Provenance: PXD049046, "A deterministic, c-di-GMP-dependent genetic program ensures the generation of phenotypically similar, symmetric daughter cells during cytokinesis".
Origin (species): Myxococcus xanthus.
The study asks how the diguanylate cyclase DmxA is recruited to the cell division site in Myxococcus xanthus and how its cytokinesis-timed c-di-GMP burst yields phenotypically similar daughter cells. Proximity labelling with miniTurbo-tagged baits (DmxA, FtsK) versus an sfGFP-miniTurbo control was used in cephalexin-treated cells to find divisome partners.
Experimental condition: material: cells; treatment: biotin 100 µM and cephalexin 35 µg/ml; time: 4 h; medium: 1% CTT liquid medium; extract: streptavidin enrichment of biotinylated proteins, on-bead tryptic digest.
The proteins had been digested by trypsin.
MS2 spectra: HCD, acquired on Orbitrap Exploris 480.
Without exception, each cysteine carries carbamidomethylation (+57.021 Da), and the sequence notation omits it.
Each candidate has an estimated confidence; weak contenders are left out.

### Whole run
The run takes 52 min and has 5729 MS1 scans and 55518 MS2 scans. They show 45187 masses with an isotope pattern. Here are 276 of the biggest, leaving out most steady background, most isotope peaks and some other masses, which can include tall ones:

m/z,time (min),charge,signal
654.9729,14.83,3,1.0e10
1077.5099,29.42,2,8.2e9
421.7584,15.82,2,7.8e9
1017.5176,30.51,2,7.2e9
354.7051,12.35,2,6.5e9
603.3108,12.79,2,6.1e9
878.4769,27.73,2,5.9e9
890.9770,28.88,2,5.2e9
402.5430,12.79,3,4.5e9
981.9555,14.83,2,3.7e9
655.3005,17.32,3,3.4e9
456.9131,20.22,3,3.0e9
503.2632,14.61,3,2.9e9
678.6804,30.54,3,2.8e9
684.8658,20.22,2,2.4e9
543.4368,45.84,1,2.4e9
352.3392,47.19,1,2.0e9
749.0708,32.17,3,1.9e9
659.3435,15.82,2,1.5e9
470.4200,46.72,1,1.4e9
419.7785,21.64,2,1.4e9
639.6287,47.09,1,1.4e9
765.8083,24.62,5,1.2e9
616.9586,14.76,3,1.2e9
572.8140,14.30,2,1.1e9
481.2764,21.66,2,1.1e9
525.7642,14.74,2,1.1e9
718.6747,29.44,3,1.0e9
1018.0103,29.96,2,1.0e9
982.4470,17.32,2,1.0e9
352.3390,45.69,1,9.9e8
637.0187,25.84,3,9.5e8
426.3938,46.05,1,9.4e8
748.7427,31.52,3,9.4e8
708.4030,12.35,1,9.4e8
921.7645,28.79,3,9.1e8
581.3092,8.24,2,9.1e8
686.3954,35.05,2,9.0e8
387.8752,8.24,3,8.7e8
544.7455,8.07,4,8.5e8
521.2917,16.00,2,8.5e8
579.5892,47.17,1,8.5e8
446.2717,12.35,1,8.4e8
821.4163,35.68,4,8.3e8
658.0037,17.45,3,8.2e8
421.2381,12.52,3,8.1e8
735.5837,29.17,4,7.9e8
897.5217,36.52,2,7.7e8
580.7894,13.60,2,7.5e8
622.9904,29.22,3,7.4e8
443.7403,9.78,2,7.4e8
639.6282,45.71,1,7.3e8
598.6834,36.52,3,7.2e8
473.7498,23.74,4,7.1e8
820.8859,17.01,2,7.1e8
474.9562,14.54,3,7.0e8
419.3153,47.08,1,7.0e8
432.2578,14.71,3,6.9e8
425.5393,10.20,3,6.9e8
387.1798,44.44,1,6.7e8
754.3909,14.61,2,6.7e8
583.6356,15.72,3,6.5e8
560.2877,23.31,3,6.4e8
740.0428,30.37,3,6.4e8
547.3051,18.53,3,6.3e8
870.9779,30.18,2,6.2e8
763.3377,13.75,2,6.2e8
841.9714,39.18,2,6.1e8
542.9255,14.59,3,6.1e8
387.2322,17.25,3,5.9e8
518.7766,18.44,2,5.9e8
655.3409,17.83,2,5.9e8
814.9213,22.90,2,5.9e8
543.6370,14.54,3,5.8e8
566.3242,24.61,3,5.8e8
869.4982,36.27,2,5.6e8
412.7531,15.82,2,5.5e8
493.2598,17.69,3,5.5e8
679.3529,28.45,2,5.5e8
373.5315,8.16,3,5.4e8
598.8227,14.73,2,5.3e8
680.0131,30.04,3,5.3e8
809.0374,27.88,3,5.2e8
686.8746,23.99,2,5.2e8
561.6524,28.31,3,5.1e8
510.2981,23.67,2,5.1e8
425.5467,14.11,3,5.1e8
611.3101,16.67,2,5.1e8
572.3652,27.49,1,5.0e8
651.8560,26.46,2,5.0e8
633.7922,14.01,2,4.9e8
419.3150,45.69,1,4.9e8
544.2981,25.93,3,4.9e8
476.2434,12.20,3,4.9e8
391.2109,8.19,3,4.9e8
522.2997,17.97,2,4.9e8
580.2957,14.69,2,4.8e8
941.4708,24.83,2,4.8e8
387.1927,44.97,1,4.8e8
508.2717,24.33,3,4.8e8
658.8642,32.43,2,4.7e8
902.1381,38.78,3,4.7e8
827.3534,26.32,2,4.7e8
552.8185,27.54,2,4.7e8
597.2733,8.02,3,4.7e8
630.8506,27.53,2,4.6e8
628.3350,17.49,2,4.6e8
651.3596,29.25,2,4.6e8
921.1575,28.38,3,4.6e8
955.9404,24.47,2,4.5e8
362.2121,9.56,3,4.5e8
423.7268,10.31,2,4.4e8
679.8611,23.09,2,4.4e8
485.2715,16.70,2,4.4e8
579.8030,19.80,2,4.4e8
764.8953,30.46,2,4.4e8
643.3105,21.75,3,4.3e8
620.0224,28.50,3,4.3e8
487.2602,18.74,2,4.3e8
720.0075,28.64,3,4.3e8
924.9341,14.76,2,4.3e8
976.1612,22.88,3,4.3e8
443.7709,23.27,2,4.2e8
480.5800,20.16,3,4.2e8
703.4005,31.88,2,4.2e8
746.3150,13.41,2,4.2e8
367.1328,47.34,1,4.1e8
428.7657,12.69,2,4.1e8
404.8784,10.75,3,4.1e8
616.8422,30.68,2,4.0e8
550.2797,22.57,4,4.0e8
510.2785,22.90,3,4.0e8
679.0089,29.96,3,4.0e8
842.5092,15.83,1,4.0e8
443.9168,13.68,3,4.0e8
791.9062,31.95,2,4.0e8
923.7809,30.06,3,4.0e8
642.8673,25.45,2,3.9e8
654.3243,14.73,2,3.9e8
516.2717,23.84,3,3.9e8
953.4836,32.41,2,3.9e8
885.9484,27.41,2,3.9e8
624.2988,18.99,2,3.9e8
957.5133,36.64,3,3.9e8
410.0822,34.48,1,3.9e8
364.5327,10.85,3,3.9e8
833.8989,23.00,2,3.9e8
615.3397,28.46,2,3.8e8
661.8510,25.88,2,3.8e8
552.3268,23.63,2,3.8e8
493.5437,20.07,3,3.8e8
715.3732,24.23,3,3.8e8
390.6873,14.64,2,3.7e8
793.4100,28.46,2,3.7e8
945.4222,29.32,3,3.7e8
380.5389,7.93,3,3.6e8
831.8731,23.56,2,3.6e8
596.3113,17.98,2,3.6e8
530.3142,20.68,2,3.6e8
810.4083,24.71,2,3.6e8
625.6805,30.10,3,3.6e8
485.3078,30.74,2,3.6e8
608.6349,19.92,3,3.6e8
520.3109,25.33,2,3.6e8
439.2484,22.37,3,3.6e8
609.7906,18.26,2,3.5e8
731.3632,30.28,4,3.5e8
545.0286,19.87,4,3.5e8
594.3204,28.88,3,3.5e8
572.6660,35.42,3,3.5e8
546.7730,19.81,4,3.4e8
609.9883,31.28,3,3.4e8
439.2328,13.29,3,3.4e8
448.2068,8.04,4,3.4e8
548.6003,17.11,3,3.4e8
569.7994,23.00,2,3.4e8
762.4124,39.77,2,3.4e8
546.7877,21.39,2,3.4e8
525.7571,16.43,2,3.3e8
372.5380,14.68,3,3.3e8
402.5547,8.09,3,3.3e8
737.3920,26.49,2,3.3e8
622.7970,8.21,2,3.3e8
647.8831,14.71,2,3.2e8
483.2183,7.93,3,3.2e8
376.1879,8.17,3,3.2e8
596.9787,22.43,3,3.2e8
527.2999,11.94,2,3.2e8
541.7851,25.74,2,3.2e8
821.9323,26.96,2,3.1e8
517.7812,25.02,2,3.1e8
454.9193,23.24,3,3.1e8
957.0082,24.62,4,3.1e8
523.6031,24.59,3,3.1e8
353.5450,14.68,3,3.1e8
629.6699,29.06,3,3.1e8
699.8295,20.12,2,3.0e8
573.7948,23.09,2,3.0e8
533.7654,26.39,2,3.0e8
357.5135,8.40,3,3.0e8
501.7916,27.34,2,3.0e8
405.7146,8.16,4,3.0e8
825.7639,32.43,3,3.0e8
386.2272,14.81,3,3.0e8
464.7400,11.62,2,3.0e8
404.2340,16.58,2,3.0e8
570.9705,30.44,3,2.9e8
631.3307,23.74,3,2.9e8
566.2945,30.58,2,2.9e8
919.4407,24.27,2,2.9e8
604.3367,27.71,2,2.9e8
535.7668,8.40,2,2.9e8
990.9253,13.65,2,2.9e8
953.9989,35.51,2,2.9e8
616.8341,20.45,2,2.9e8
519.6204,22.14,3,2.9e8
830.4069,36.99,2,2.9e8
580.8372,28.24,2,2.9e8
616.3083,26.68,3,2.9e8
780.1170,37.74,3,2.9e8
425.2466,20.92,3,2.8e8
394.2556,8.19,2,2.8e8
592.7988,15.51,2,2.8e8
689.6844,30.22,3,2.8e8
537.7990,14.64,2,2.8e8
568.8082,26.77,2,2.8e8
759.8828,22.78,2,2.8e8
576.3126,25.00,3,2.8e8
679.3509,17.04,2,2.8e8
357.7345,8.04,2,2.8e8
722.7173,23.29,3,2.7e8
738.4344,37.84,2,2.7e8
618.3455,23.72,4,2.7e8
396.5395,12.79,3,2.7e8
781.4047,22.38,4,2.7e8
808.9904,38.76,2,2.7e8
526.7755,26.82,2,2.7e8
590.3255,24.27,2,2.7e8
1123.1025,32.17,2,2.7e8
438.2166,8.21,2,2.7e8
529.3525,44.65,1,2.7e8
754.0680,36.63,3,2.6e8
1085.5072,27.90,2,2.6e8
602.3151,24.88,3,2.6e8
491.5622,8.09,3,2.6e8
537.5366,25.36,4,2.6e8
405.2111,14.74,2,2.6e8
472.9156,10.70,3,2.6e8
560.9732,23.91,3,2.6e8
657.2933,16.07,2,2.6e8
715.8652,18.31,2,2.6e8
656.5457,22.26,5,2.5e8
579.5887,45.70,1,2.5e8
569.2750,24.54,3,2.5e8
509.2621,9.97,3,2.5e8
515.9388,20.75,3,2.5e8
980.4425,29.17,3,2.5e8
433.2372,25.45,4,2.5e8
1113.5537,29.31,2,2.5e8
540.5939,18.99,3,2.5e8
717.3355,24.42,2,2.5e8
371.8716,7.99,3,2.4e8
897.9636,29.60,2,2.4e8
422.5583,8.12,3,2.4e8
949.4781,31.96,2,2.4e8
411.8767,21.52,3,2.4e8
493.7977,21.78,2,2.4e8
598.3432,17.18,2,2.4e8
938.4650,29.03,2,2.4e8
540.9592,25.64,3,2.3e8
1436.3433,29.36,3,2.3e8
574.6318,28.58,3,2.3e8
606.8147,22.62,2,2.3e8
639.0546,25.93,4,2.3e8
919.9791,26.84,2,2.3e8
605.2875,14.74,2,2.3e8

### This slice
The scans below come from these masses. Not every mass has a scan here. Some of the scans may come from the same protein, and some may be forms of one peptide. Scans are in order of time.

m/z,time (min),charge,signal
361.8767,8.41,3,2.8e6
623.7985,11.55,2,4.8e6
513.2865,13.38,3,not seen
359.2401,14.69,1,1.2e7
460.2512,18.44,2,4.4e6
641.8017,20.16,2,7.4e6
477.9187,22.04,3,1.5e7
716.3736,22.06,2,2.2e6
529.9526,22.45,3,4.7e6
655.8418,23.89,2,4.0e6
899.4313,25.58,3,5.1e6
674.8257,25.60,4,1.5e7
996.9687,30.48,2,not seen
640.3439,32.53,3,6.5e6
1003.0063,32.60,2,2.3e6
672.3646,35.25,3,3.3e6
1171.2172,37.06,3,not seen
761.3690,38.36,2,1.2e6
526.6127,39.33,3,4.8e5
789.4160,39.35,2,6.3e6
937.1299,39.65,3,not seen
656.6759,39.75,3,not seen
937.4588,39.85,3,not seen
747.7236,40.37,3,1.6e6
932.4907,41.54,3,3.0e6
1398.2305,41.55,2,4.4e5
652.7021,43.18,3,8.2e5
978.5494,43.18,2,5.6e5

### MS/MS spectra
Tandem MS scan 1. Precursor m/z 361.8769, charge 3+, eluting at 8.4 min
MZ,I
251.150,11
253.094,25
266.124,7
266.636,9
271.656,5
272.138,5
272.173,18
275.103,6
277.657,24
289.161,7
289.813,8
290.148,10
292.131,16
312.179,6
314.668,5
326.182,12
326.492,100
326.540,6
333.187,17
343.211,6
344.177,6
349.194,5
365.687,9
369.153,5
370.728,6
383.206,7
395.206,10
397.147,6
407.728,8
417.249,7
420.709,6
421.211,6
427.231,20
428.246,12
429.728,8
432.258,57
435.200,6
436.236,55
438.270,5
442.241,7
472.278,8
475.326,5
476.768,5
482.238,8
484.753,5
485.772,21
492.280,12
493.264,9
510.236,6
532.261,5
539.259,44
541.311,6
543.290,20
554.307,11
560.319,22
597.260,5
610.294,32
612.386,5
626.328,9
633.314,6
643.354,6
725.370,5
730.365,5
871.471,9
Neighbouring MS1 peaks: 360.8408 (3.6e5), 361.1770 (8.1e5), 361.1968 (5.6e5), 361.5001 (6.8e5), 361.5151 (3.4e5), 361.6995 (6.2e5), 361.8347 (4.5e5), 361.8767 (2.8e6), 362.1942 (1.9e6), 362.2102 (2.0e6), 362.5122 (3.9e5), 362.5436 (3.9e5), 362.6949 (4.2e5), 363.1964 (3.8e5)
Putative IDs:
1. IVGSDHLSKK, 0.99
From: Tetratricopeptide repeat protein (BHS09_20710, A0AAE6G1K7)
Assignments: 436.24 = y8²⁺, 485.77 = y9²⁺, 427.23 = y8-H2O²⁺, 871.47 = y8, 407.73 = y7²⁺, 612.39 = y5, 476.77 = y9-H2O²⁺, 475.33 = y4
Looks chimeric with: DVHPTHYGR/3 at m/z 361.18, with 395.21 = y3, 532.26 = y4, 633.31 = y5, 730.37 = y6

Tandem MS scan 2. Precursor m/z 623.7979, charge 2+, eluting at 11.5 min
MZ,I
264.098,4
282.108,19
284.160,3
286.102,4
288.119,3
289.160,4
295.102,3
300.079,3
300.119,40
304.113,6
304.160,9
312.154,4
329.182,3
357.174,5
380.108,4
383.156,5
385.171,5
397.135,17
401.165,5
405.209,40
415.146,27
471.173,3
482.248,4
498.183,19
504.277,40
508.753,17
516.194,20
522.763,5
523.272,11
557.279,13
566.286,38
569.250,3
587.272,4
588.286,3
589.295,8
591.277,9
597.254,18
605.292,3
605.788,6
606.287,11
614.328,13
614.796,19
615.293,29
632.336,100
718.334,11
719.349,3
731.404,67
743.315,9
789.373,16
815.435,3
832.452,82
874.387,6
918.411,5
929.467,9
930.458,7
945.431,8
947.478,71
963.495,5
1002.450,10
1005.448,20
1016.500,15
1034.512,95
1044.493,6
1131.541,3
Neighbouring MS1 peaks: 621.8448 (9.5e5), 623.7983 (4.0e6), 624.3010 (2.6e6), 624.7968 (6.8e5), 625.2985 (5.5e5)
Putative IDs:
1. DPSDTVQVTER, 0.99
From: Fused isobutyryl-CoA mutase (icmF, Q1DA41)
Assignments: 632.34 = y5, 1034.51 = y9, 832.45 = y7, 947.48 = y8, 731.40 = y6, 504.28 = y4, 405.21 = y3, 300.12 = b3, 566.29 = y10²⁺, 615.29 = p-H2O²⁺ 13C, 415.15 = b4, 516.19 = b5, 614.80 = p-H2O²⁺, 282.11 = b3-H2O, 498.18 = b5-H2O, 597.25 = b6-H2O, 508.75 = y9-H2O²⁺, 397.14 = b4-H2O, 1016.50 = y9-H2O, 557.28 = y10-H2O²⁺, 614.33 = y5-H2O, 304.16 = y2, 929.47 = y8-H2O, 743.32 = b7, 930.46 = y8-NH3, 304.11 = internal-SDT, 401.17 = internal-PSDT, 286.10 = internal-SDT-H2O, 329.18 = internal-TVQ

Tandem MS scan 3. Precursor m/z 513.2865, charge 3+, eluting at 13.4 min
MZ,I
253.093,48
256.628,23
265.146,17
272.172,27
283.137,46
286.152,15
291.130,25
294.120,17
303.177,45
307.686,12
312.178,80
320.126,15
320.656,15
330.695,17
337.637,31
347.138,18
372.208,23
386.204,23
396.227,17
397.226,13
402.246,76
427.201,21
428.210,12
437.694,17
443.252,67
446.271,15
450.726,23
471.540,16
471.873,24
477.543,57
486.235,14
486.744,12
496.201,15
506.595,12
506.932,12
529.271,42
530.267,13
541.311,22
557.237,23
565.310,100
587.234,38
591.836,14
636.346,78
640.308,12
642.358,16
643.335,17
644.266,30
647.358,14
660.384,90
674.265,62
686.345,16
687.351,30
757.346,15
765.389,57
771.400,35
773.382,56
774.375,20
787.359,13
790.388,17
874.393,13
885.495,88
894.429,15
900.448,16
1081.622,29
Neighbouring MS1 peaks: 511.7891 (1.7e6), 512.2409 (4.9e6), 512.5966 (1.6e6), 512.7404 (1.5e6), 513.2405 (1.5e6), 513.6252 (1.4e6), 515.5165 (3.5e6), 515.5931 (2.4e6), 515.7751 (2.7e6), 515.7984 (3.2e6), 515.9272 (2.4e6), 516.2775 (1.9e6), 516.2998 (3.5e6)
Putative IDs:
1. VQQTPVPQPYKPR, 0.75
2. anything else, 0.25
From: Fused isobutyryl-CoA mutase (icmF, Q1DA41), if the peptide is right
Assignments: 660.38 = y5, 885.50 = y7, 443.25 = y7²⁺, 1081.62 = y9, 272.17 = y2, 541.31 = y9²⁺, 330.70 = y5²⁺, 647.36 = y11-NH3²⁺, 591.84 = y10²⁺, 486.24 = internal-PQPY

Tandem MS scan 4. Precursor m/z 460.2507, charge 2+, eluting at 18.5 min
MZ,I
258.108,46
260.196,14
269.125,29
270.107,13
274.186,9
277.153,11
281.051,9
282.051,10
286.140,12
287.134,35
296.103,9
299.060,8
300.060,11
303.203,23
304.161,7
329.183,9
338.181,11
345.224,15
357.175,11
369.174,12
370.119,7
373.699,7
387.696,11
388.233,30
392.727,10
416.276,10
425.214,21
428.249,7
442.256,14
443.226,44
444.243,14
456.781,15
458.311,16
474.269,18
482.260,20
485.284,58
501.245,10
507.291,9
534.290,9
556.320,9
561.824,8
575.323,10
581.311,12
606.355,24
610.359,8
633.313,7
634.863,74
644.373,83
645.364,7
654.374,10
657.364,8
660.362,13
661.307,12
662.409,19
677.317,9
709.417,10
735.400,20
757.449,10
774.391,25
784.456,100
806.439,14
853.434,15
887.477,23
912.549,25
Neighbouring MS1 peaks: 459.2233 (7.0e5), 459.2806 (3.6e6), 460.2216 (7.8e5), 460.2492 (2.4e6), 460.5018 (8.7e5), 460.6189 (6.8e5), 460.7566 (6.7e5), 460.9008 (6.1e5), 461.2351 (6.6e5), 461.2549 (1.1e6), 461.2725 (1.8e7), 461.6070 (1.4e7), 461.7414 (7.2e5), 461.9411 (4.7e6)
Putative IDs:
1. EQGFLAVR, 0.90
From: Metallophosphatase (HNV28_27290, A0A7Y4MTX0)
Assignments: 258.11 = b2, 287.13 = a3, 662.41 = y6, 458.31 = y4, 345.22 = y3, 274.19 = y2, 645.36 = y6-NH3

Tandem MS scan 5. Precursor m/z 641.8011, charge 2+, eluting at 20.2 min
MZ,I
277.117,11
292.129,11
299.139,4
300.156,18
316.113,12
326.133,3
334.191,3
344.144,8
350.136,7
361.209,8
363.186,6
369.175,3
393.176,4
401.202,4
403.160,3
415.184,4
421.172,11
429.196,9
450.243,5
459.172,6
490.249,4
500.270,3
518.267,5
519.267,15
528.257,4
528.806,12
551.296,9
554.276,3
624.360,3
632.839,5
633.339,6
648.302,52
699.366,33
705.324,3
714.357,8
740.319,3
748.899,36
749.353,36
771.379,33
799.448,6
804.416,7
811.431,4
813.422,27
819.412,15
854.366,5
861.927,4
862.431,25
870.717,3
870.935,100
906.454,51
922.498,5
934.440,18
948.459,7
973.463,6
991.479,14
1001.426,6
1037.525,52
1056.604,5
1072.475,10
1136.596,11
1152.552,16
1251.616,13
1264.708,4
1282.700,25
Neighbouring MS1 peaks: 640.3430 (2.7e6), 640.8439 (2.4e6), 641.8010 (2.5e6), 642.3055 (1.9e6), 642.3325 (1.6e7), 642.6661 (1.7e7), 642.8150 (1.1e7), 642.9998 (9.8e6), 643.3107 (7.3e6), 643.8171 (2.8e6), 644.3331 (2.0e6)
Putative IDs:
1. SGFELTPGMSEK, 0.90
From: Fused isobutyryl-CoA mutase (icmF, Q1DA41)
Assignments: 648.30 = y6, 749.35 = y7, 771.38 = b8-H2O, 862.43 = y8, 991.48 = y9, 292.13 = b3, 421.17 = b4, 714.36 = b7-H2O, 363.19 = y3, 973.46 = y9-H2O, 393.18 = a4, 403.16 = b4-H2O
Looks chimeric with: LADEVDPETRPVLEDVK/3 at m/z 642.33, with 300.16 = b3, 361.21 = y3, 429.20 = b4, 490.25 = y4, 1056.60 = y9, 1282.70 = y11

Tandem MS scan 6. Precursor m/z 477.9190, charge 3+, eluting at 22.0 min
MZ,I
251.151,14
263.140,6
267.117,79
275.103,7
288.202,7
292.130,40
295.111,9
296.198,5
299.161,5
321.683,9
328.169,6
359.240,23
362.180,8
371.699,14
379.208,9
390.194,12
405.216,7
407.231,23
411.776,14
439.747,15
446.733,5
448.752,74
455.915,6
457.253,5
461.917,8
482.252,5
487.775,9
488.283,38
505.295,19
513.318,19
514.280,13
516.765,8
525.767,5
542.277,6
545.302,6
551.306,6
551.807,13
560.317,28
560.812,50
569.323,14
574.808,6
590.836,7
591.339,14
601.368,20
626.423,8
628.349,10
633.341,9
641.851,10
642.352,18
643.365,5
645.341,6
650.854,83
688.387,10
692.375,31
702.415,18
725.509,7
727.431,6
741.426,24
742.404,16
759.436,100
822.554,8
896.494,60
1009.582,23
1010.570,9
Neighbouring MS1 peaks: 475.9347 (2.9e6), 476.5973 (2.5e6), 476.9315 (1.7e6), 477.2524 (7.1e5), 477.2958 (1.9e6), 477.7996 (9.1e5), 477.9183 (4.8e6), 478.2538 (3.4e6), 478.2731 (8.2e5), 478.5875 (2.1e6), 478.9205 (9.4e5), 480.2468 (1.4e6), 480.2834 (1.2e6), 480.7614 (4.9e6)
Putative IDs:
1. MYQLHGTIEALR, 0.99
From: Fused isobutyryl-CoA mutase (icmF, Q1DA41)
Assignments: 759.44 = y7, 650.85 = y11²⁺, 267.12 = a2, 448.75 = y8²⁺, 896.49 = y8, 560.81 = y10-NH3²⁺, 292.13 = internal-YQ, 488.28 = y4, 560.32 = y10-H2O²⁺, 741.43 = y7-H2O, 359.24 = y3, 1009.58 = y9, 601.37 = y5, 505.30 = y9²⁺, 702.42 = y6, 742.40 = y7-NH3, 439.75 = y8-H2O²⁺, 251.15 = internal-LH, 569.32 = y10²⁺, 641.85 = y11-H2O²⁺, 295.11 = b2, 379.21 = internal-QLH, 288.20 = y2, 405.22 = internal-YQL

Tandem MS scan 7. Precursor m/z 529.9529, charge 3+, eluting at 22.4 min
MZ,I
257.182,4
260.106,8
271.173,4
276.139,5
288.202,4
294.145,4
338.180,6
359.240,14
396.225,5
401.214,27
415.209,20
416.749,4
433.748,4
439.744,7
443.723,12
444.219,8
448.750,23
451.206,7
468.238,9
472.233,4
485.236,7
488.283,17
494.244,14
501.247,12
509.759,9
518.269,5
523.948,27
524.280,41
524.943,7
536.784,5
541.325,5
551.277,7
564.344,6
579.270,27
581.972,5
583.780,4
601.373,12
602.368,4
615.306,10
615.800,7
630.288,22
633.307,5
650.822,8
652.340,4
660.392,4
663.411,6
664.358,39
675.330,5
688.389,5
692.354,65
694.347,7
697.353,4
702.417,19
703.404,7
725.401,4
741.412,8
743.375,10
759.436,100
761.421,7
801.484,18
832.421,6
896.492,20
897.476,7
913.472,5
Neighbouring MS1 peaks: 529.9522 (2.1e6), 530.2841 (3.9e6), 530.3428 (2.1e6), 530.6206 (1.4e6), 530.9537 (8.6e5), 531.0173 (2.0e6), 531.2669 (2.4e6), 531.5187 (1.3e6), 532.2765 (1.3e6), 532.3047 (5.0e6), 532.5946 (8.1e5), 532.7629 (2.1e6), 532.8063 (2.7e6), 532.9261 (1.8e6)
Against scan 6, the neutral mass is about 156.10 Da heavier. The peaks in common include that scan's y2, y3, y4, y5, y6, y7, y8 and y8²⁺. Shifted by that mass: that scan's b2 to 451.21 (b3 here).
Putative IDs:
1. RMYQLHGTIEALR, 0.99
From: Fused isobutyryl-CoA mutase (icmF, Q1DA41)
Assignments: 759.44 = y7, 692.35 = b5, 524.28 = p-NH3³⁺, 664.36 = a5, 579.27 = b4, 523.95 = p-H2O³⁺, 448.75 = y8²⁺, 415.21 = b6²⁺, 896.49 = y8, 702.42 = y6, 488.28 = y4, 494.24 = b8²⁺, 359.24 = y3, 601.37 = y5, 443.72 = b7²⁺, 615.31 = b10²⁺, 650.82 = b11²⁺, 451.21 = b3, 485.24 = b8-H2O²⁺, 439.74 = y8-H2O²⁺, 551.28 = a4, 675.33 = b5-NH3, 288.20 = y2, 271.17 = y2-NH3

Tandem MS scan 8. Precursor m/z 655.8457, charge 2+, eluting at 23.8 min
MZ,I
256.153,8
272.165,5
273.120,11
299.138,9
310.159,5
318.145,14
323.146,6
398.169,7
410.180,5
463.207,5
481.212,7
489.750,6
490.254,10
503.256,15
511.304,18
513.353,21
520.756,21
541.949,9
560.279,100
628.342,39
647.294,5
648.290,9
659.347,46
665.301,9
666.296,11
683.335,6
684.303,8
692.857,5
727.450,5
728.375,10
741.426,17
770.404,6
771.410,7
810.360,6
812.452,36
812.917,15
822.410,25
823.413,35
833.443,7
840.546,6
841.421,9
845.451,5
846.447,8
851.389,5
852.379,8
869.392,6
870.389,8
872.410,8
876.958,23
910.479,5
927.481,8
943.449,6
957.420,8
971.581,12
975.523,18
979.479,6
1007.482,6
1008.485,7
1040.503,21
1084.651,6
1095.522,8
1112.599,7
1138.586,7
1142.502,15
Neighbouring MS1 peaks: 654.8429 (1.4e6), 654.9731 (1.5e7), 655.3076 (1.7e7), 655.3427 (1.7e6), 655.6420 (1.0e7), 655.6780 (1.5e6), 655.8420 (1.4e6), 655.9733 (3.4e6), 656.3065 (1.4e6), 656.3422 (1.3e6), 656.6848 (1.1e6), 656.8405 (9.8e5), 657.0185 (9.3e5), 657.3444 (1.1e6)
Putative IDs:
1. ATYYALPNLER, 0.90
From: ABC transporter permease (BHS09_28920, A0AAE6G4A7)
Assignments: 628.34 = y5, 812.45 = y7, 975.52 = y8, 741.43 = y6, 318.15 = b3-H2O, 481.21 = b4-H2O, 1138.59 = y9, 683.34 = b6
Looks chimeric with: NAHSATTWSGQYVGGAEAR/3 at m/z 654.97, with 323.15 = b3, 410.18 = b4, 503.26 = y5, 560.28 = y6, 659.35 = y7, 822.41 = y8, 869.39 = b8, 1007.48 = y10

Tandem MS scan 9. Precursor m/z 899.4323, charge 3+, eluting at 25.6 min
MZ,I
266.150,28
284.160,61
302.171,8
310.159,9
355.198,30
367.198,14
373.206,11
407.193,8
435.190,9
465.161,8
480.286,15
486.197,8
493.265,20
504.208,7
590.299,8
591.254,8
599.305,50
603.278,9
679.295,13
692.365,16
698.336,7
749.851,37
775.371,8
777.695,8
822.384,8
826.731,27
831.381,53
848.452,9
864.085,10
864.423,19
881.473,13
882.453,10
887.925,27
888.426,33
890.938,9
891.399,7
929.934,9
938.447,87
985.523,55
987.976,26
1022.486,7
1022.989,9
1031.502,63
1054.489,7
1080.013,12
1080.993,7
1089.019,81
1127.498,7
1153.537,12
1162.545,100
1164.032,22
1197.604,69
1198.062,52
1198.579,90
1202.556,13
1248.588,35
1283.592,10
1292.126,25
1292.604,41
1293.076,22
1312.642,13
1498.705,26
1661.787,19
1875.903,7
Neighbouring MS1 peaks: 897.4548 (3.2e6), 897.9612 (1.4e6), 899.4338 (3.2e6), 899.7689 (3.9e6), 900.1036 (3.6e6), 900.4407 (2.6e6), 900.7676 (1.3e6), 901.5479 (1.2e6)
Putative IDs:
1. LSTAFDSVTLYGEDPDHRPDIYGK, 0.99
From: Fused isobutyryl-CoA mutase (icmF, Q1DA41)
Assignments: 1162.55 = y20²⁺, 1198.58 = b11, 938.45 = y16²⁺, 1089.02 = y19²⁺, 1197.60 = y10, 1031.50 = y18²⁺, 284.16 = b3-H2O, 985.52 = y8, 831.38 = y14²⁺, 1198.06 = y21²⁺, 599.31 = y10²⁺, 749.85 = y13²⁺, 1248.59 = y22²⁺, 888.43 = y15²⁺ 13C, 355.20 = b4-H2O, 887.93 = y15²⁺, 1498.71 = y13, 987.98 = y17²⁺, 1292.13 = y23²⁺, 493.27 = y8²⁺, 692.37 = y6, 480.29 = y4, 367.20 = y3, 1312.64 = y11, 1153.54 = y20-H2O²⁺, 1080.01 = y19-H2O²⁺, 373.21 = b4, 1283.59 = y23-NH3²⁺, 1022.99 = y18-NH3²⁺, 435.19 = internal-TAFD, 848.45 = y7, 929.93 = y16-NH3²⁺, 302.17 = b3, 590.30 = y10-H2O²⁺, 465.16 = internal-YGED, 822.38 = y14-H2O²⁺, 407.19 = internal-STAF, 1875.90 = y16, 1022.49 = y18-H2O²⁺

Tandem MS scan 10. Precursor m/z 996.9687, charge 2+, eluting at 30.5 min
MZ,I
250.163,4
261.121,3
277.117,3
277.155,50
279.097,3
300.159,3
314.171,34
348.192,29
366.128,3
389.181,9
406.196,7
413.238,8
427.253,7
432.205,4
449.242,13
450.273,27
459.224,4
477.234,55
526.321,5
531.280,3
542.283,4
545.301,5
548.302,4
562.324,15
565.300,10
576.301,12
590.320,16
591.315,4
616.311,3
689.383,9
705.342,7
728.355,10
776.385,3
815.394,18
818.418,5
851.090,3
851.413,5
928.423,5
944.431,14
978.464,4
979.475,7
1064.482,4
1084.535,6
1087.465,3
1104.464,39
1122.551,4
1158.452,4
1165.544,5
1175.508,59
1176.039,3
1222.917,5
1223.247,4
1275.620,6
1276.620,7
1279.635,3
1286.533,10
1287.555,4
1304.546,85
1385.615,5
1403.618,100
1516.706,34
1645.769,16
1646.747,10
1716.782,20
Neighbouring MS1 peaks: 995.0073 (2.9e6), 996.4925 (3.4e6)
Putative IDs:
1. YLAEIVEACESYDGFVK, 0.99
From: Fused isobutyryl-CoA mutase (icmF, Q1DA41)
Assignments: 1403.62 = y12, 1304.55 = y11, 1175.51 = y10, 477.23 = b4, 277.16 = b2, 1104.46 = y9, 314.17 = internal-LAE, 1516.71 = y13, 348.19 = b3, 450.27 = y4, 1716.78 = y15, 815.39 = y7, 590.32 = b5, 1645.77 = y14, 562.32 = a5, 944.43 = y8, 449.24 = a4, 565.30 = y5, 728.36 = y6, 1286.53 = y11-H2O, 689.38 = b6, 413.24 = internal-AEIV, 427.25 = internal-LAEI, 818.42 = b7, 1385.62 = y12-H2O, 459.22 = b4-H2O, 279.10 = internal-YD, 366.13 = internal-SYD

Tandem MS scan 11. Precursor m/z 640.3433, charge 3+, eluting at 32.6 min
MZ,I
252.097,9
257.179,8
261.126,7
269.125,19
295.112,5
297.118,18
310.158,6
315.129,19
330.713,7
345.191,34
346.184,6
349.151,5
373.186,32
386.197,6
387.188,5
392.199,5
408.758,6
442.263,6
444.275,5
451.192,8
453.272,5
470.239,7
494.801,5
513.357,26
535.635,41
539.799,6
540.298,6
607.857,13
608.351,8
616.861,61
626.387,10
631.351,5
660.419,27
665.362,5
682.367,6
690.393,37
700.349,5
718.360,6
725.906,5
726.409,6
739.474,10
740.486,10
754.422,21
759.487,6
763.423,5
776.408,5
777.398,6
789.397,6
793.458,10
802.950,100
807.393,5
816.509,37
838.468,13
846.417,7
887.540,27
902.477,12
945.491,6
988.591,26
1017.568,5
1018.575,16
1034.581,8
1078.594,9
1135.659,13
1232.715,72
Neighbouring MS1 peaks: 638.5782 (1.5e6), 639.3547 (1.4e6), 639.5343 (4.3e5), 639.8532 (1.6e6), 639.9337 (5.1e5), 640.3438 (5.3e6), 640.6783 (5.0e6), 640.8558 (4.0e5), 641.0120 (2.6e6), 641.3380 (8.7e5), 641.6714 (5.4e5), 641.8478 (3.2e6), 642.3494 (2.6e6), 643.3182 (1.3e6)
Putative IDs:
1. ENAPGAFPFTAGVFPLKR, 0.99
From: Fused isobutyryl-CoA mutase (icmF, Q1DA41)
Assignments: 802.95 = y15²⁺, 1232.72 = y11, 616.86 = y11²⁺, 535.64 = y15³⁺, 690.39 = y12²⁺, 816.51 = y7, 373.19 = internal-PGAF, 660.42 = y5, 887.54 = y8, 988.59 = y9, 754.42 = y14²⁺, 315.13 = b3, 297.12 = b3-H2O, 607.86 = y11-H2O²⁺, 838.47 = y16²⁺, 1135.66 = y10, 451.19 = b5-H2O, 608.35 = y11-NH3²⁺, 257.18 = y4²⁺, 470.24 = internal-PGAFP, 330.71 = y5²⁺, 726.41 = y13²⁺ 13C, 759.49 = y6, 408.76 = y7²⁺, 494.80 = y9²⁺, 444.28 = y8²⁺, 725.91 = y13²⁺, 392.20 = internal-FPF

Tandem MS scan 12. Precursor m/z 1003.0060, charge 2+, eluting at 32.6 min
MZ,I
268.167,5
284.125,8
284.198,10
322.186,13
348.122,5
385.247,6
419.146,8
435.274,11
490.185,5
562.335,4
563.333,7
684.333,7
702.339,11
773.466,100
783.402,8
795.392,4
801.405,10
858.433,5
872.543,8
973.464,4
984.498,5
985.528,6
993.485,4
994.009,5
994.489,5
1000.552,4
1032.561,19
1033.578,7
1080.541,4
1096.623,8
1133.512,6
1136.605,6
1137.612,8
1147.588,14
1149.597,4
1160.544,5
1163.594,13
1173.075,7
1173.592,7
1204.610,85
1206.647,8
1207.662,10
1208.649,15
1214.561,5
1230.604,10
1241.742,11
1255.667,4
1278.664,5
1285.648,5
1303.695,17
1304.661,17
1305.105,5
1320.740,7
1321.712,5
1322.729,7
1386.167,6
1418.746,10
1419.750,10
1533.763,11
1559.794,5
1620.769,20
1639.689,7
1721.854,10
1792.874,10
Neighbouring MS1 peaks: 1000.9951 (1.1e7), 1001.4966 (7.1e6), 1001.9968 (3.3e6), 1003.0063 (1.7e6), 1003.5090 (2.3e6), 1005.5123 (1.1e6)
Putative IDs:
1. VLATSDDVGDCVPLQLFR, 0.99
From: DUF1592 domain-containing protein (BHS09_27470, A0AAE6KUH0)
Assignments: 773.47 = y6, 1204.61 = y10, 1620.77 = y14, 1032.56 = y8, 1303.70 = y11, 1147.59 = y9, 322.19 = y2, 1533.76 = y13, 702.34 = b7, 435.27 = y3, 1792.87 = y16, 801.41 = b8, 1721.85 = y15, 284.20 = b3, 419.15 = internal-TSDD, 872.54 = y7, 783.40 = b8-H2O, 684.33 = b7-H2O, 563.33 = y4, 385.25 = b4, 994.01 = p-H2O²⁺, 994.49 = p-NH3²⁺, 1285.65 = y11-H2O, 858.43 = b9, 1214.56 = b12-H2O, 973.46 = b10

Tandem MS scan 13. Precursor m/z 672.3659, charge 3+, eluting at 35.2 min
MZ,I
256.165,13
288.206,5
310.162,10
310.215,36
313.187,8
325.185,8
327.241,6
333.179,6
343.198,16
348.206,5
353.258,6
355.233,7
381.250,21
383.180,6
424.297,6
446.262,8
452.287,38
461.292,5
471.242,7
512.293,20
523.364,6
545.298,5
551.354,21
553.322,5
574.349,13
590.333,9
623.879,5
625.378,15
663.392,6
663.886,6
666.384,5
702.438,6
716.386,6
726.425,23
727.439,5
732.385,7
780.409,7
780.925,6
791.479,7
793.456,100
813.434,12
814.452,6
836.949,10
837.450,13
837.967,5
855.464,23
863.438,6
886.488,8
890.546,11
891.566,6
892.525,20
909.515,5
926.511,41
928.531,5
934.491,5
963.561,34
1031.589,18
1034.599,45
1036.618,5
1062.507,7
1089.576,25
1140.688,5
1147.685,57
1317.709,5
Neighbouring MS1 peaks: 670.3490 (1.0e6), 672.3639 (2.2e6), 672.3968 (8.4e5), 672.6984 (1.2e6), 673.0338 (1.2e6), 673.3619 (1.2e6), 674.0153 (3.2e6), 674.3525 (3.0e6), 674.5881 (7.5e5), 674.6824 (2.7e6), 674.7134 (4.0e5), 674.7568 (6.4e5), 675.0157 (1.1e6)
Putative IDs:
1. DKVIELDLYAETLSHLR, 0.99
From: Fused isobutyryl-CoA mutase (icmF, Q1DA41)
Assignments: 926.51 = b8, 1089.58 = b9, 726.43 = y6, 855.46 = y7, 512.29 = y4, 343.20 = b3, 625.38 = y5, 837.45 = y7-H2O, 813.43 = b7, 836.95 = y14²⁺, 325.19 = b3-H2O, 886.49 = y15²⁺, 313.19 = y5²⁺, 471.24 = internal-IELD, 780.41 = y13²⁺, 545.30 = b9²⁺, 288.21 = y2

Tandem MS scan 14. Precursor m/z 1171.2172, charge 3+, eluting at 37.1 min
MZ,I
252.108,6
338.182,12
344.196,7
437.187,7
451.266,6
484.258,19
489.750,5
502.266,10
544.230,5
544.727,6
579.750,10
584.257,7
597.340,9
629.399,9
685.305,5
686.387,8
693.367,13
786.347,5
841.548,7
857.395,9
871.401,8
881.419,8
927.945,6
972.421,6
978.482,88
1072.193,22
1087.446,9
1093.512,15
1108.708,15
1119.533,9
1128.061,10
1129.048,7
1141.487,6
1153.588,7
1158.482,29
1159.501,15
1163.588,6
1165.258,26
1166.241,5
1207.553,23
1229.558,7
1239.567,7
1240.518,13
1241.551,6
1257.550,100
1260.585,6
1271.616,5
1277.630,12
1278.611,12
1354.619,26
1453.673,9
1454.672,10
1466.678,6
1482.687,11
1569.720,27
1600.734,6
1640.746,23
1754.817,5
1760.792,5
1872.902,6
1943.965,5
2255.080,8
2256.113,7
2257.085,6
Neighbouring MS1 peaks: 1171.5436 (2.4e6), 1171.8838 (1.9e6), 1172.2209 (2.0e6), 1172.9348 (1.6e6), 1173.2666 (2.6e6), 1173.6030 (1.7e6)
Putative IDs:
1. NHNAFTTADDAVPVFGTIASQFNDPGMNQLYR, 0.99
From: Fused isobutyryl-CoA mutase (icmF, Q1DA41)
Assignments: 1257.55 = b12, 978.48 = y8, 1158.48 = b11, 1569.72 = y13, 1354.62 = b13, 1207.55 = y10, 1640.75 = y14, 1093.51 = y9, 1240.52 = b12-NH3, 693.37 = y5, 338.18 = y2, 1482.69 = y12, 1128.06 = y20²⁺, 1454.67 = b14 13C, 579.75 = b11²⁺, 502.27 = internal-PVFGT, 1453.67 = b14, 1119.53 = y20-NH3²⁺, 1087.45 = b10, 857.40 = b8, 881.42 = y7, 2255.08 = y20, 871.40 = b17-NH3²⁺, 437.19 = b4, 1229.56 = a12, 584.26 = b5, 344.20 = internal-PVF, 927.95 = y16²⁺, 972.42 = b9, 1600.73 = b15, 451.27 = y3, 252.11 = b2, 544.73 = b10²⁺ 13C, 685.31 = b6, 489.75 = y8²⁺, 544.23 = b10²⁺, 786.35 = b7

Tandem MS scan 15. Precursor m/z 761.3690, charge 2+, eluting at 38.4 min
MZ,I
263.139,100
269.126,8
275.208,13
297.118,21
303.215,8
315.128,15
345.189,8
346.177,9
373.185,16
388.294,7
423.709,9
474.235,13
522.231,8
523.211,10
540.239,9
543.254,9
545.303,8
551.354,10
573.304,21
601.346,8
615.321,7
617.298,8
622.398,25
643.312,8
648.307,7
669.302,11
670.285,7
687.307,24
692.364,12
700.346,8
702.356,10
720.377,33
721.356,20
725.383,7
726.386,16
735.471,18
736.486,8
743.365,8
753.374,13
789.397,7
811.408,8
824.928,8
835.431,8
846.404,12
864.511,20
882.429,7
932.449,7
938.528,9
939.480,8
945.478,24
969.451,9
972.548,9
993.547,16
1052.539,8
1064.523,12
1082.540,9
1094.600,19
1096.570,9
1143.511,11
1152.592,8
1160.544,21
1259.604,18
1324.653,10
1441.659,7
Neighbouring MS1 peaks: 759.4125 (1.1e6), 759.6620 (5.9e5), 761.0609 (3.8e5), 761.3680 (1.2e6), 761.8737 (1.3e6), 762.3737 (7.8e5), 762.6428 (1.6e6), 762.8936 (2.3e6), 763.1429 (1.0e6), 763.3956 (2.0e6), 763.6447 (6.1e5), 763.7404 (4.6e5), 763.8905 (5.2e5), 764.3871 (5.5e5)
Against scan 11, the neutral mass is about 397.28 Da lighter. Recurring here: scan 11's b3. Moved by the same mass: scan 11's y5 to 263.14 (y2 here), y11 to 835.43 (y8 here).
Putative IDs:
1. ENAPGAFPFTAGVFP, 0.80
2. anything else, 0.20
From: Fused isobutyryl-CoA mutase (icmF, Q1DA41), if the peptide is right
Assignments: 263.14 = y2, 687.31 = b7, 1160.54 = b12, 297.12 = b3-H2O, 573.30 = y6-H2O, 1259.60 = b13, 373.19 = internal-PGAF, 315.13 = b3, 474.24 = internal-PFTAG, 669.30 = b7-H2O, 1143.51 = b12-NH3, 523.21 = b6-NH3, 540.24 = b6, 346.18 = internal-PFT, 522.23 = b6-H2O, 835.43 = y8, 670.29 = b7-NH3

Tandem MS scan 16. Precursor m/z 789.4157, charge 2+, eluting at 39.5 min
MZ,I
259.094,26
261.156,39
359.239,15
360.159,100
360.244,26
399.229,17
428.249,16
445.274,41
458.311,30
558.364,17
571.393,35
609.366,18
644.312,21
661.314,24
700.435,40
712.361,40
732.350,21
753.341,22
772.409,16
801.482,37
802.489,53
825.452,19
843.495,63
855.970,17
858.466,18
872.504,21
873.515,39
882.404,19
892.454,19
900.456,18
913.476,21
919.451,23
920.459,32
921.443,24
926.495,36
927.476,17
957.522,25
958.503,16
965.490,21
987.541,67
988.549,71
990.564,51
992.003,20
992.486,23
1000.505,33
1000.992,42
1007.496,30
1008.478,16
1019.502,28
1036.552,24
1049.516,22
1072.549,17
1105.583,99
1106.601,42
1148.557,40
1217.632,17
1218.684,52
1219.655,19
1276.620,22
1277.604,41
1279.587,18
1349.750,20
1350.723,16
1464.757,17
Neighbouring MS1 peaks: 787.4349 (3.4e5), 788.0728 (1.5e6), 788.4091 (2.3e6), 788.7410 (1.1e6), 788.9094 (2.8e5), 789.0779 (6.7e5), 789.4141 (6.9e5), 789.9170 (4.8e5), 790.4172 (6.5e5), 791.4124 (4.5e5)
Putative IDs:
1. IDMLDFADVIAINK, 0.99
From: Fused isobutyryl-CoA mutase (icmF, Q1DA41)
Assignments: 360.16 = b3, 1105.58 = y10, 843.50 = y8, 1218.68 = y11, 990.56 = y9, 445.27 = y4, 261.16 = y2, 1464.76 = y13, 558.36 = y5, 428.25 = y4-NH3
Looks chimeric with: FTAPHFAFVEEVDATELVALR/3 at m/z 788.07, with 359.24 = y3, 458.31 = y4, 571.39 = y5, 700.44 = y6, 801.48 = y7, 919.45 = b8

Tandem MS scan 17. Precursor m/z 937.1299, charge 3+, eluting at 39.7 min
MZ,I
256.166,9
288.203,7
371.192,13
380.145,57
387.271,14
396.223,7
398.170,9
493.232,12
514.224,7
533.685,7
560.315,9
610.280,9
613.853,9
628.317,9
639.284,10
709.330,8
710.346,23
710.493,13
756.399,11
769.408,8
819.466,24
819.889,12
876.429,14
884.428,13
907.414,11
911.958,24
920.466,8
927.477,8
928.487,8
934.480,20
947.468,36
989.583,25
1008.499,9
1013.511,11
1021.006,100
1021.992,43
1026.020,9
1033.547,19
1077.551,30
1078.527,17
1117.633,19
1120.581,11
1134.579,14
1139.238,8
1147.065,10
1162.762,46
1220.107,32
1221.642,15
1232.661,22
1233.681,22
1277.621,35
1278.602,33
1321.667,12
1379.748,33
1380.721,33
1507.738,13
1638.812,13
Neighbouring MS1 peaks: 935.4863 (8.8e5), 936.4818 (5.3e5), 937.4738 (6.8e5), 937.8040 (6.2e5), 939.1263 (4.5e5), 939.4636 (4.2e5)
Putative IDs:
1. AALDNGNIFAALMDACKVCTLGQLSR, 0.99
From: Fused isobutyryl-CoA mutase (icmF, Q1DA41)
Assignments: 1021.01 = y18²⁺, 947.47 = y17²⁺, 1277.62 = y23²⁺, 1220.11 = y22²⁺, 1077.55 = y19²⁺, 911.96 = y16²⁺, 934.48 = y8, 1033.55 = y9, 1134.58 = y20²⁺, 876.43 = y15²⁺, 1507.74 = y13, 371.19 = b4, 1321.67 = y11, 819.89 = y14²⁺, 639.28 = b7-NH3, 256.17 = b3, 560.32 = y5

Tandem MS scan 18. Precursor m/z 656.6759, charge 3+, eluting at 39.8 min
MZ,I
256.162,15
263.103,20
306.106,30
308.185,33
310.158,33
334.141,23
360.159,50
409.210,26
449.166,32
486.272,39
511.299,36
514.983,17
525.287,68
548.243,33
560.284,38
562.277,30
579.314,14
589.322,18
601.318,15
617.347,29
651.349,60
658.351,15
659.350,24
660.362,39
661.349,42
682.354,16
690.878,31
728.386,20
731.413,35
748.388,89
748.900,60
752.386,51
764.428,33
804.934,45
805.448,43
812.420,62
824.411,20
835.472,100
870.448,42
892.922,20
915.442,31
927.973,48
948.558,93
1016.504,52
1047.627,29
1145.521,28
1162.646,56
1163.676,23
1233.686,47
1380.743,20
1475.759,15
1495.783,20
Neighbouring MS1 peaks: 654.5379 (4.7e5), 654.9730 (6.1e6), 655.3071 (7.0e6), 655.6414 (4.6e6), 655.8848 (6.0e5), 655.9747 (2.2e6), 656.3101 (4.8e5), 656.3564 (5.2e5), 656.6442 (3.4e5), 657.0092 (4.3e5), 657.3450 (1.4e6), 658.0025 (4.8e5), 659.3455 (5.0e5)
Against scan 16, the neutral mass is about 390.19 Da heavier. Shared peaks include scan 16's b3. Moved by the same mass: scan 16's y2 to 651.35 (y5 here), y4 to 835.47 (y7 here), y5 to 948.56 (y8 here), y8 to 1233.69 (y11 here), y9 to 1380.74 (y12 here).
Putative IDs:
1. IDMLDFADVIAINKFDK, 0.99
From: Fused isobutyryl-CoA mutase (icmF, Q1DA41)
Assignments: 835.47 = y7, 948.56 = y8, 748.39 = y13²⁺, 651.35 = y5, 1162.65 = y10, 360.16 = b3, 927.97 = y16²⁺, 1233.69 = y11, 804.93 = y14²⁺, 870.45 = y15²⁺, 764.43 = y6, 449.17 = internal-DFAD, 690.88 = y12²⁺, 1047.63 = y9, 617.35 = y11²⁺, 409.21 = y3, 334.14 = internal-DFA, 1380.74 = y12, 1495.78 = y13, 263.10 = internal-DF, 682.35 = y12-NH3²⁺

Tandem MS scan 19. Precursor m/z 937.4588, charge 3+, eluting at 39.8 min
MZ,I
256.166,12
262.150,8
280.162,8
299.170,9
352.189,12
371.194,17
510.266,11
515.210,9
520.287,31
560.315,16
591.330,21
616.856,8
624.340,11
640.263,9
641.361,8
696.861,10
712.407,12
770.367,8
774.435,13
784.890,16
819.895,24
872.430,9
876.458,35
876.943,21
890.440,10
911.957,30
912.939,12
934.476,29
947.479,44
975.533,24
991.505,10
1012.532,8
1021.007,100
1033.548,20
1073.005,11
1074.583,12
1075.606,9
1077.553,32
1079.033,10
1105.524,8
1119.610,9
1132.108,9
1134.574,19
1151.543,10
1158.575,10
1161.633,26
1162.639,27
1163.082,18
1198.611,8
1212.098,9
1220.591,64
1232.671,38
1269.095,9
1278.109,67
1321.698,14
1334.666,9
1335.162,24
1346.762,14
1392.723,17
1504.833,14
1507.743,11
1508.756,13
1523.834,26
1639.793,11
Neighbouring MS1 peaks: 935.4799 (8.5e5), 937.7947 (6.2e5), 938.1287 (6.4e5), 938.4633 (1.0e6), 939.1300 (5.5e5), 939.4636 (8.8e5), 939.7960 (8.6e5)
Against scan 17, this peptide measures about 0.99 Da heavier. The peaks in common include that scan's y9, y13, y14²⁺, y16²⁺, y17²⁺, y18²⁺, y19²⁺ and y20²⁺. Shifted by that mass, divided by the ion's charge: scan 17's y22²⁺ to 1220.59, y23²⁺ to 1278.11.
Putative IDs:
1. AALDN(deam)GNIFAALMDACKVCTLGQLSR, 0.99
From: Fused isobutyryl-CoA mutase (icmF, Q1DA41)
Assignments: 1021.01 = y18²⁺, 1278.11 = y23²⁺, 1220.59 = y22²⁺, 947.48 = y17²⁺, 1077.55 = y19²⁺, 911.96 = y16²⁺, 934.48 = y8, 1162.64 = y10 13C, 1161.63 = y10, 819.90 = y14²⁺, 1335.16 = y24²⁺ 13C, 1033.55 = y9, 1134.57 = y20²⁺, 1163.08 = y21²⁺, 1392.72 = y12, 371.19 = b4, 560.32 = y5, 1508.76 = y13 13C, 774.44 = y7, 256.17 = b3, 1507.74 = y13, 696.86 = y12²⁺, 1212.10 = y22-NH3²⁺, 1334.67 = y24²⁺, 1269.10 = y23-H2O²⁺, 640.26 = b7-NH3, 299.17 = internal-LGQ, 262.15 = y2, 770.37 = b8

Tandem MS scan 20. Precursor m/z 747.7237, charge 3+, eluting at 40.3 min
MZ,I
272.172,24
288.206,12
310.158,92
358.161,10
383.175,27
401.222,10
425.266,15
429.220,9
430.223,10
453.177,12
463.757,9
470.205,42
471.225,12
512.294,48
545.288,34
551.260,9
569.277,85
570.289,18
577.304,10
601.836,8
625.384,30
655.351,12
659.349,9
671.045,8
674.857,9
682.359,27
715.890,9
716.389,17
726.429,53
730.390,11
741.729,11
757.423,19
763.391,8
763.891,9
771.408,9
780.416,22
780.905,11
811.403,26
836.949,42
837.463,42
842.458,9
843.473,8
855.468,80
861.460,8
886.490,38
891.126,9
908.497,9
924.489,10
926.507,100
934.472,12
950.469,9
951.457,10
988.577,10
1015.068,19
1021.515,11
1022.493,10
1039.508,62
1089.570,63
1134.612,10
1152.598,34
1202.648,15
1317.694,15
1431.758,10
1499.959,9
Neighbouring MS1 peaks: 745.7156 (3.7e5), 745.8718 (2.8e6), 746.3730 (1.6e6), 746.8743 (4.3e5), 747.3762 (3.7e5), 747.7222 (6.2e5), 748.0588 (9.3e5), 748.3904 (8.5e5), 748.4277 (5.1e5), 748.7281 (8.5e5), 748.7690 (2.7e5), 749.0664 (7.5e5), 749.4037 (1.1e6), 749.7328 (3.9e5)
Compared with scan 13, this peptide measures about 226.07 Da heavier. Shared peaks include that scan's y2, y4, y5, y6, y7, y13²⁺, y14²⁺ and y15²⁺. Moved by the same mass: that scan's b3 to 569.28, b7 to 1039.51, b8 to 1152.60.
Putative IDs:
1. DK(bio)VIELDLYAETLSHLR, 0.65
2. anything else, 0.35
From: Fused isobutyryl-CoA mutase (icmF, Q1DA41), if the peptide is right
Assignments: 926.51 = y8, 569.28 = b3, 855.47 = y7, 1089.57 = y9, 1039.51 = b7, 726.43 = y6, 512.29 = y4, 836.95 = y14²⁺, 470.21 = b2, 837.46 = y7-H2O, 886.49 = y15²⁺, 1152.60 = b8, 545.29 = y9²⁺, 625.38 = y5, 682.36 = b4, 811.40 = b5, 780.42 = y13²⁺, 1202.65 = y10, 425.27 = y3, 1317.69 = y11, 288.21 = y2, 453.18 = b2-NH3, 1021.52 = b7-H2O, 741.73 = p-H2O³⁺, 924.49 = b6, 358.16 = internal-ELD, 1022.49 = b7-NH3, 715.89 = y12²⁺, 908.50 = y8-H2O, 463.76 = y8²⁺, 659.35 = y11²⁺, 551.26 = b3-H2O, 771.41 = y13-H2O²⁺, 601.84 = y10²⁺

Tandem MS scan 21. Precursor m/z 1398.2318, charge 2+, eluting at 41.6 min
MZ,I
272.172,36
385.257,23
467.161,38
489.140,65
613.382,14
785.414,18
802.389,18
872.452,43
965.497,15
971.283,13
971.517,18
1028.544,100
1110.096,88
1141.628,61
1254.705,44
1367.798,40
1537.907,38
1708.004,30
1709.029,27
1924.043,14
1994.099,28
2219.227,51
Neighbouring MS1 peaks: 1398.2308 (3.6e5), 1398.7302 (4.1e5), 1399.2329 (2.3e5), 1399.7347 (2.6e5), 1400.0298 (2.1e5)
Putative IDs:
1. YQGDLPQGNDGLGLLLLGVSGDEVLPR, 0.99
From: Fused isobutyryl-CoA mutase (icmF, Q1DA41)
Assignments: 1028.54 = y10, 1110.10 = y22²⁺, 1141.63 = y11, 2219.23 = y22, 1254.71 = y12, 872.45 = y8, 1367.80 = y13, 1537.91 = y15, 272.17 = y2, 1708.00 = y17, 1994.10 = y20, 385.26 = y3, 785.41 = y7, 802.39 = b7, 971.52 = y9, 1924.04 = b19

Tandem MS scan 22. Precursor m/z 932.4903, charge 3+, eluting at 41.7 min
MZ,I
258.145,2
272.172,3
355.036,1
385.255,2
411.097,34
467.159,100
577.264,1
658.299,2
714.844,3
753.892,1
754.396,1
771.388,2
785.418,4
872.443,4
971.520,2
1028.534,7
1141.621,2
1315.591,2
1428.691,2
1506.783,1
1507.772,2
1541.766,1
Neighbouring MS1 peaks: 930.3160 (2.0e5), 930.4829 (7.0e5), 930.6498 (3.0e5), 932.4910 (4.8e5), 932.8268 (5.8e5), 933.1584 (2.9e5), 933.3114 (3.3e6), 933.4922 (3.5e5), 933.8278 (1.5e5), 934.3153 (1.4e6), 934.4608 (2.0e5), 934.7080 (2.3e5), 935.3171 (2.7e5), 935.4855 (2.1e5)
The same neutral mass as scan 21, in a different charge state and at about the same time. The peaks in common include that scan's y2, y3, y7, y8, y9, y10 and y11.
Putative IDs:
1. YQGDLPQGNDGLGLLLLGVSGDEVLPR, 0.90
From: Fused isobutyryl-CoA mutase (icmF, Q1DA41)
Assignments: 1028.53 = y10, 872.44 = y8, 785.42 = y7, 272.17 = y2, 1141.62 = y11, 1315.59 = b13, 971.52 = y9, 1428.69 = b14, 385.26 = y3, 1541.77 = b15, 577.26 = b5

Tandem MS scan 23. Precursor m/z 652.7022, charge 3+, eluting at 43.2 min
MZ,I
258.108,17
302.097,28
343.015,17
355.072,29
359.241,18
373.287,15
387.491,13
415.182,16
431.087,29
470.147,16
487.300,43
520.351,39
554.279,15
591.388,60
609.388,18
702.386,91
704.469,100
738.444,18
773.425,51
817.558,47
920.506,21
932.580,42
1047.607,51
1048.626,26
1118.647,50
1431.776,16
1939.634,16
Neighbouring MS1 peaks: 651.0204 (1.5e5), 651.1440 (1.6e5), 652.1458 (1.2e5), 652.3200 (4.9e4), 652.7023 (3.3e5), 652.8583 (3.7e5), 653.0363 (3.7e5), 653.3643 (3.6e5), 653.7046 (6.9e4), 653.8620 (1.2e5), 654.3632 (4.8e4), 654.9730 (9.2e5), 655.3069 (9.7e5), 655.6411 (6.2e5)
Putative IDs:
1. IAPLITIAENFASQGAALR, 0.90
From: Fused isobutyryl-CoA mutase (icmF, Q1DA41)
Assignments: 704.47 = b7-H2O, 702.39 = y7, 591.39 = b6-H2O, 773.43 = y8, 487.30 = y5, 920.51 = y9, 359.24 = y3, 609.39 = b6
Looks chimeric with: ADADDLIAFLLK/2 at m/z 652.86, with 258.11 = b3, 520.35 = y4, 817.56 = y7, 932.58 = y8, 1047.61 = y9, 1118.65 = y10

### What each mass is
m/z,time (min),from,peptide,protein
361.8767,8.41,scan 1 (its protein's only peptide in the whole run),IVGSDHLSKK,Tetratricopeptide repeat protein (A0AAE6G1K7) (rests on one peptide)
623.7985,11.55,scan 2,DPSDTVQVTER,icmF
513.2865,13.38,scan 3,VQQTPVPQPYKPR (uncertain),"icmF, if the peptide is right"
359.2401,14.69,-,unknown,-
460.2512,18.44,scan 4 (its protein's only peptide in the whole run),EQGFLAVR,Metallophosphatase (A0A7Y4MTX0) (rests on one peptide)
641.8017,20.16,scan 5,SGFELTPGMSEK,icmF
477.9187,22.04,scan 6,MYQLHGTIEALR,icmF
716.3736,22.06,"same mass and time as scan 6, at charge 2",MYQLHGTIEALR,icmF
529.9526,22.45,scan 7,RMYQLHGTIEALR,icmF
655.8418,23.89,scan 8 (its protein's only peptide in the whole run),ATYYALPNLER,ABC transporter permease (A0AAE6G4A7) (rests on one peptide)
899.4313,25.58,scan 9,LSTAFDSVTLYGEDPDHRPDIYGK,icmF
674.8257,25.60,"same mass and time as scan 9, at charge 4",LSTAFDSVTLYGEDPDHRPDIYGK,icmF
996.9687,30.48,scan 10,YLAEIVEACESYDGFVK,icmF
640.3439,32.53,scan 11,ENAPGAFPFTAGVFPLKR,icmF
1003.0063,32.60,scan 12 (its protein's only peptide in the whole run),VLATSDDVGDCVPLQLFR,DUF1592 domain-containing protein (A0AAE6KUH0) (rests on one peptide)
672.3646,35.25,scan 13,DKVIELDLYAETLSHLR,icmF
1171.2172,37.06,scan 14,NHNAFTTADDAVPVFGTIASQFNDPGMNQLYR,icmF
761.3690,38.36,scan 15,ENAPGAFPFTAGVFP (uncertain),"icmF, if the peptide is right"
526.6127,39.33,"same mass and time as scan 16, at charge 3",IDMLDFADVIAINK,icmF
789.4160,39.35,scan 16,IDMLDFADVIAINK,icmF
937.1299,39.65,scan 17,AALDNGNIFAALMDACKVCTLGQLSR,icmF
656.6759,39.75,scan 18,IDMLDFADVIAINKFDK,icmF
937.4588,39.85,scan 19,AALDN(deam)GNIFAALMDACKVCTLGQLSR,icmF
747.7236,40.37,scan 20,DK(bio)VIELDLYAETLSHLR (uncertain),"icmF, if the peptide is right"
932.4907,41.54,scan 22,YQGDLPQGNDGLGLLLLGVSGDEVLPR,icmF
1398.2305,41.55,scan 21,YQGDLPQGNDGLGLLLLGVSGDEVLPR,icmF
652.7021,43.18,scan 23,IAPLITIAENFASQGAALR,icmF
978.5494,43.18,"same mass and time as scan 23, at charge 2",IAPLITIAENFASQGAALR,icmF

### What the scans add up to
- Scans 2, 5, 6, 7, 9, 10, 11, 13, 14, 16, 17, 18, 19, 21, 22 and 23: 14 peptides of Fused isobutyryl-CoA mutase (icmF, Q1DA41). These scans cover residues 172-190, 338-354, 371-402, 418-429, 440-456, 464-476, 491-501, 552-568, 590-607, 641-664, 749-775 and 1117-1142 of its 1155 residues. Scans 3, 15 and 20 may belong here too.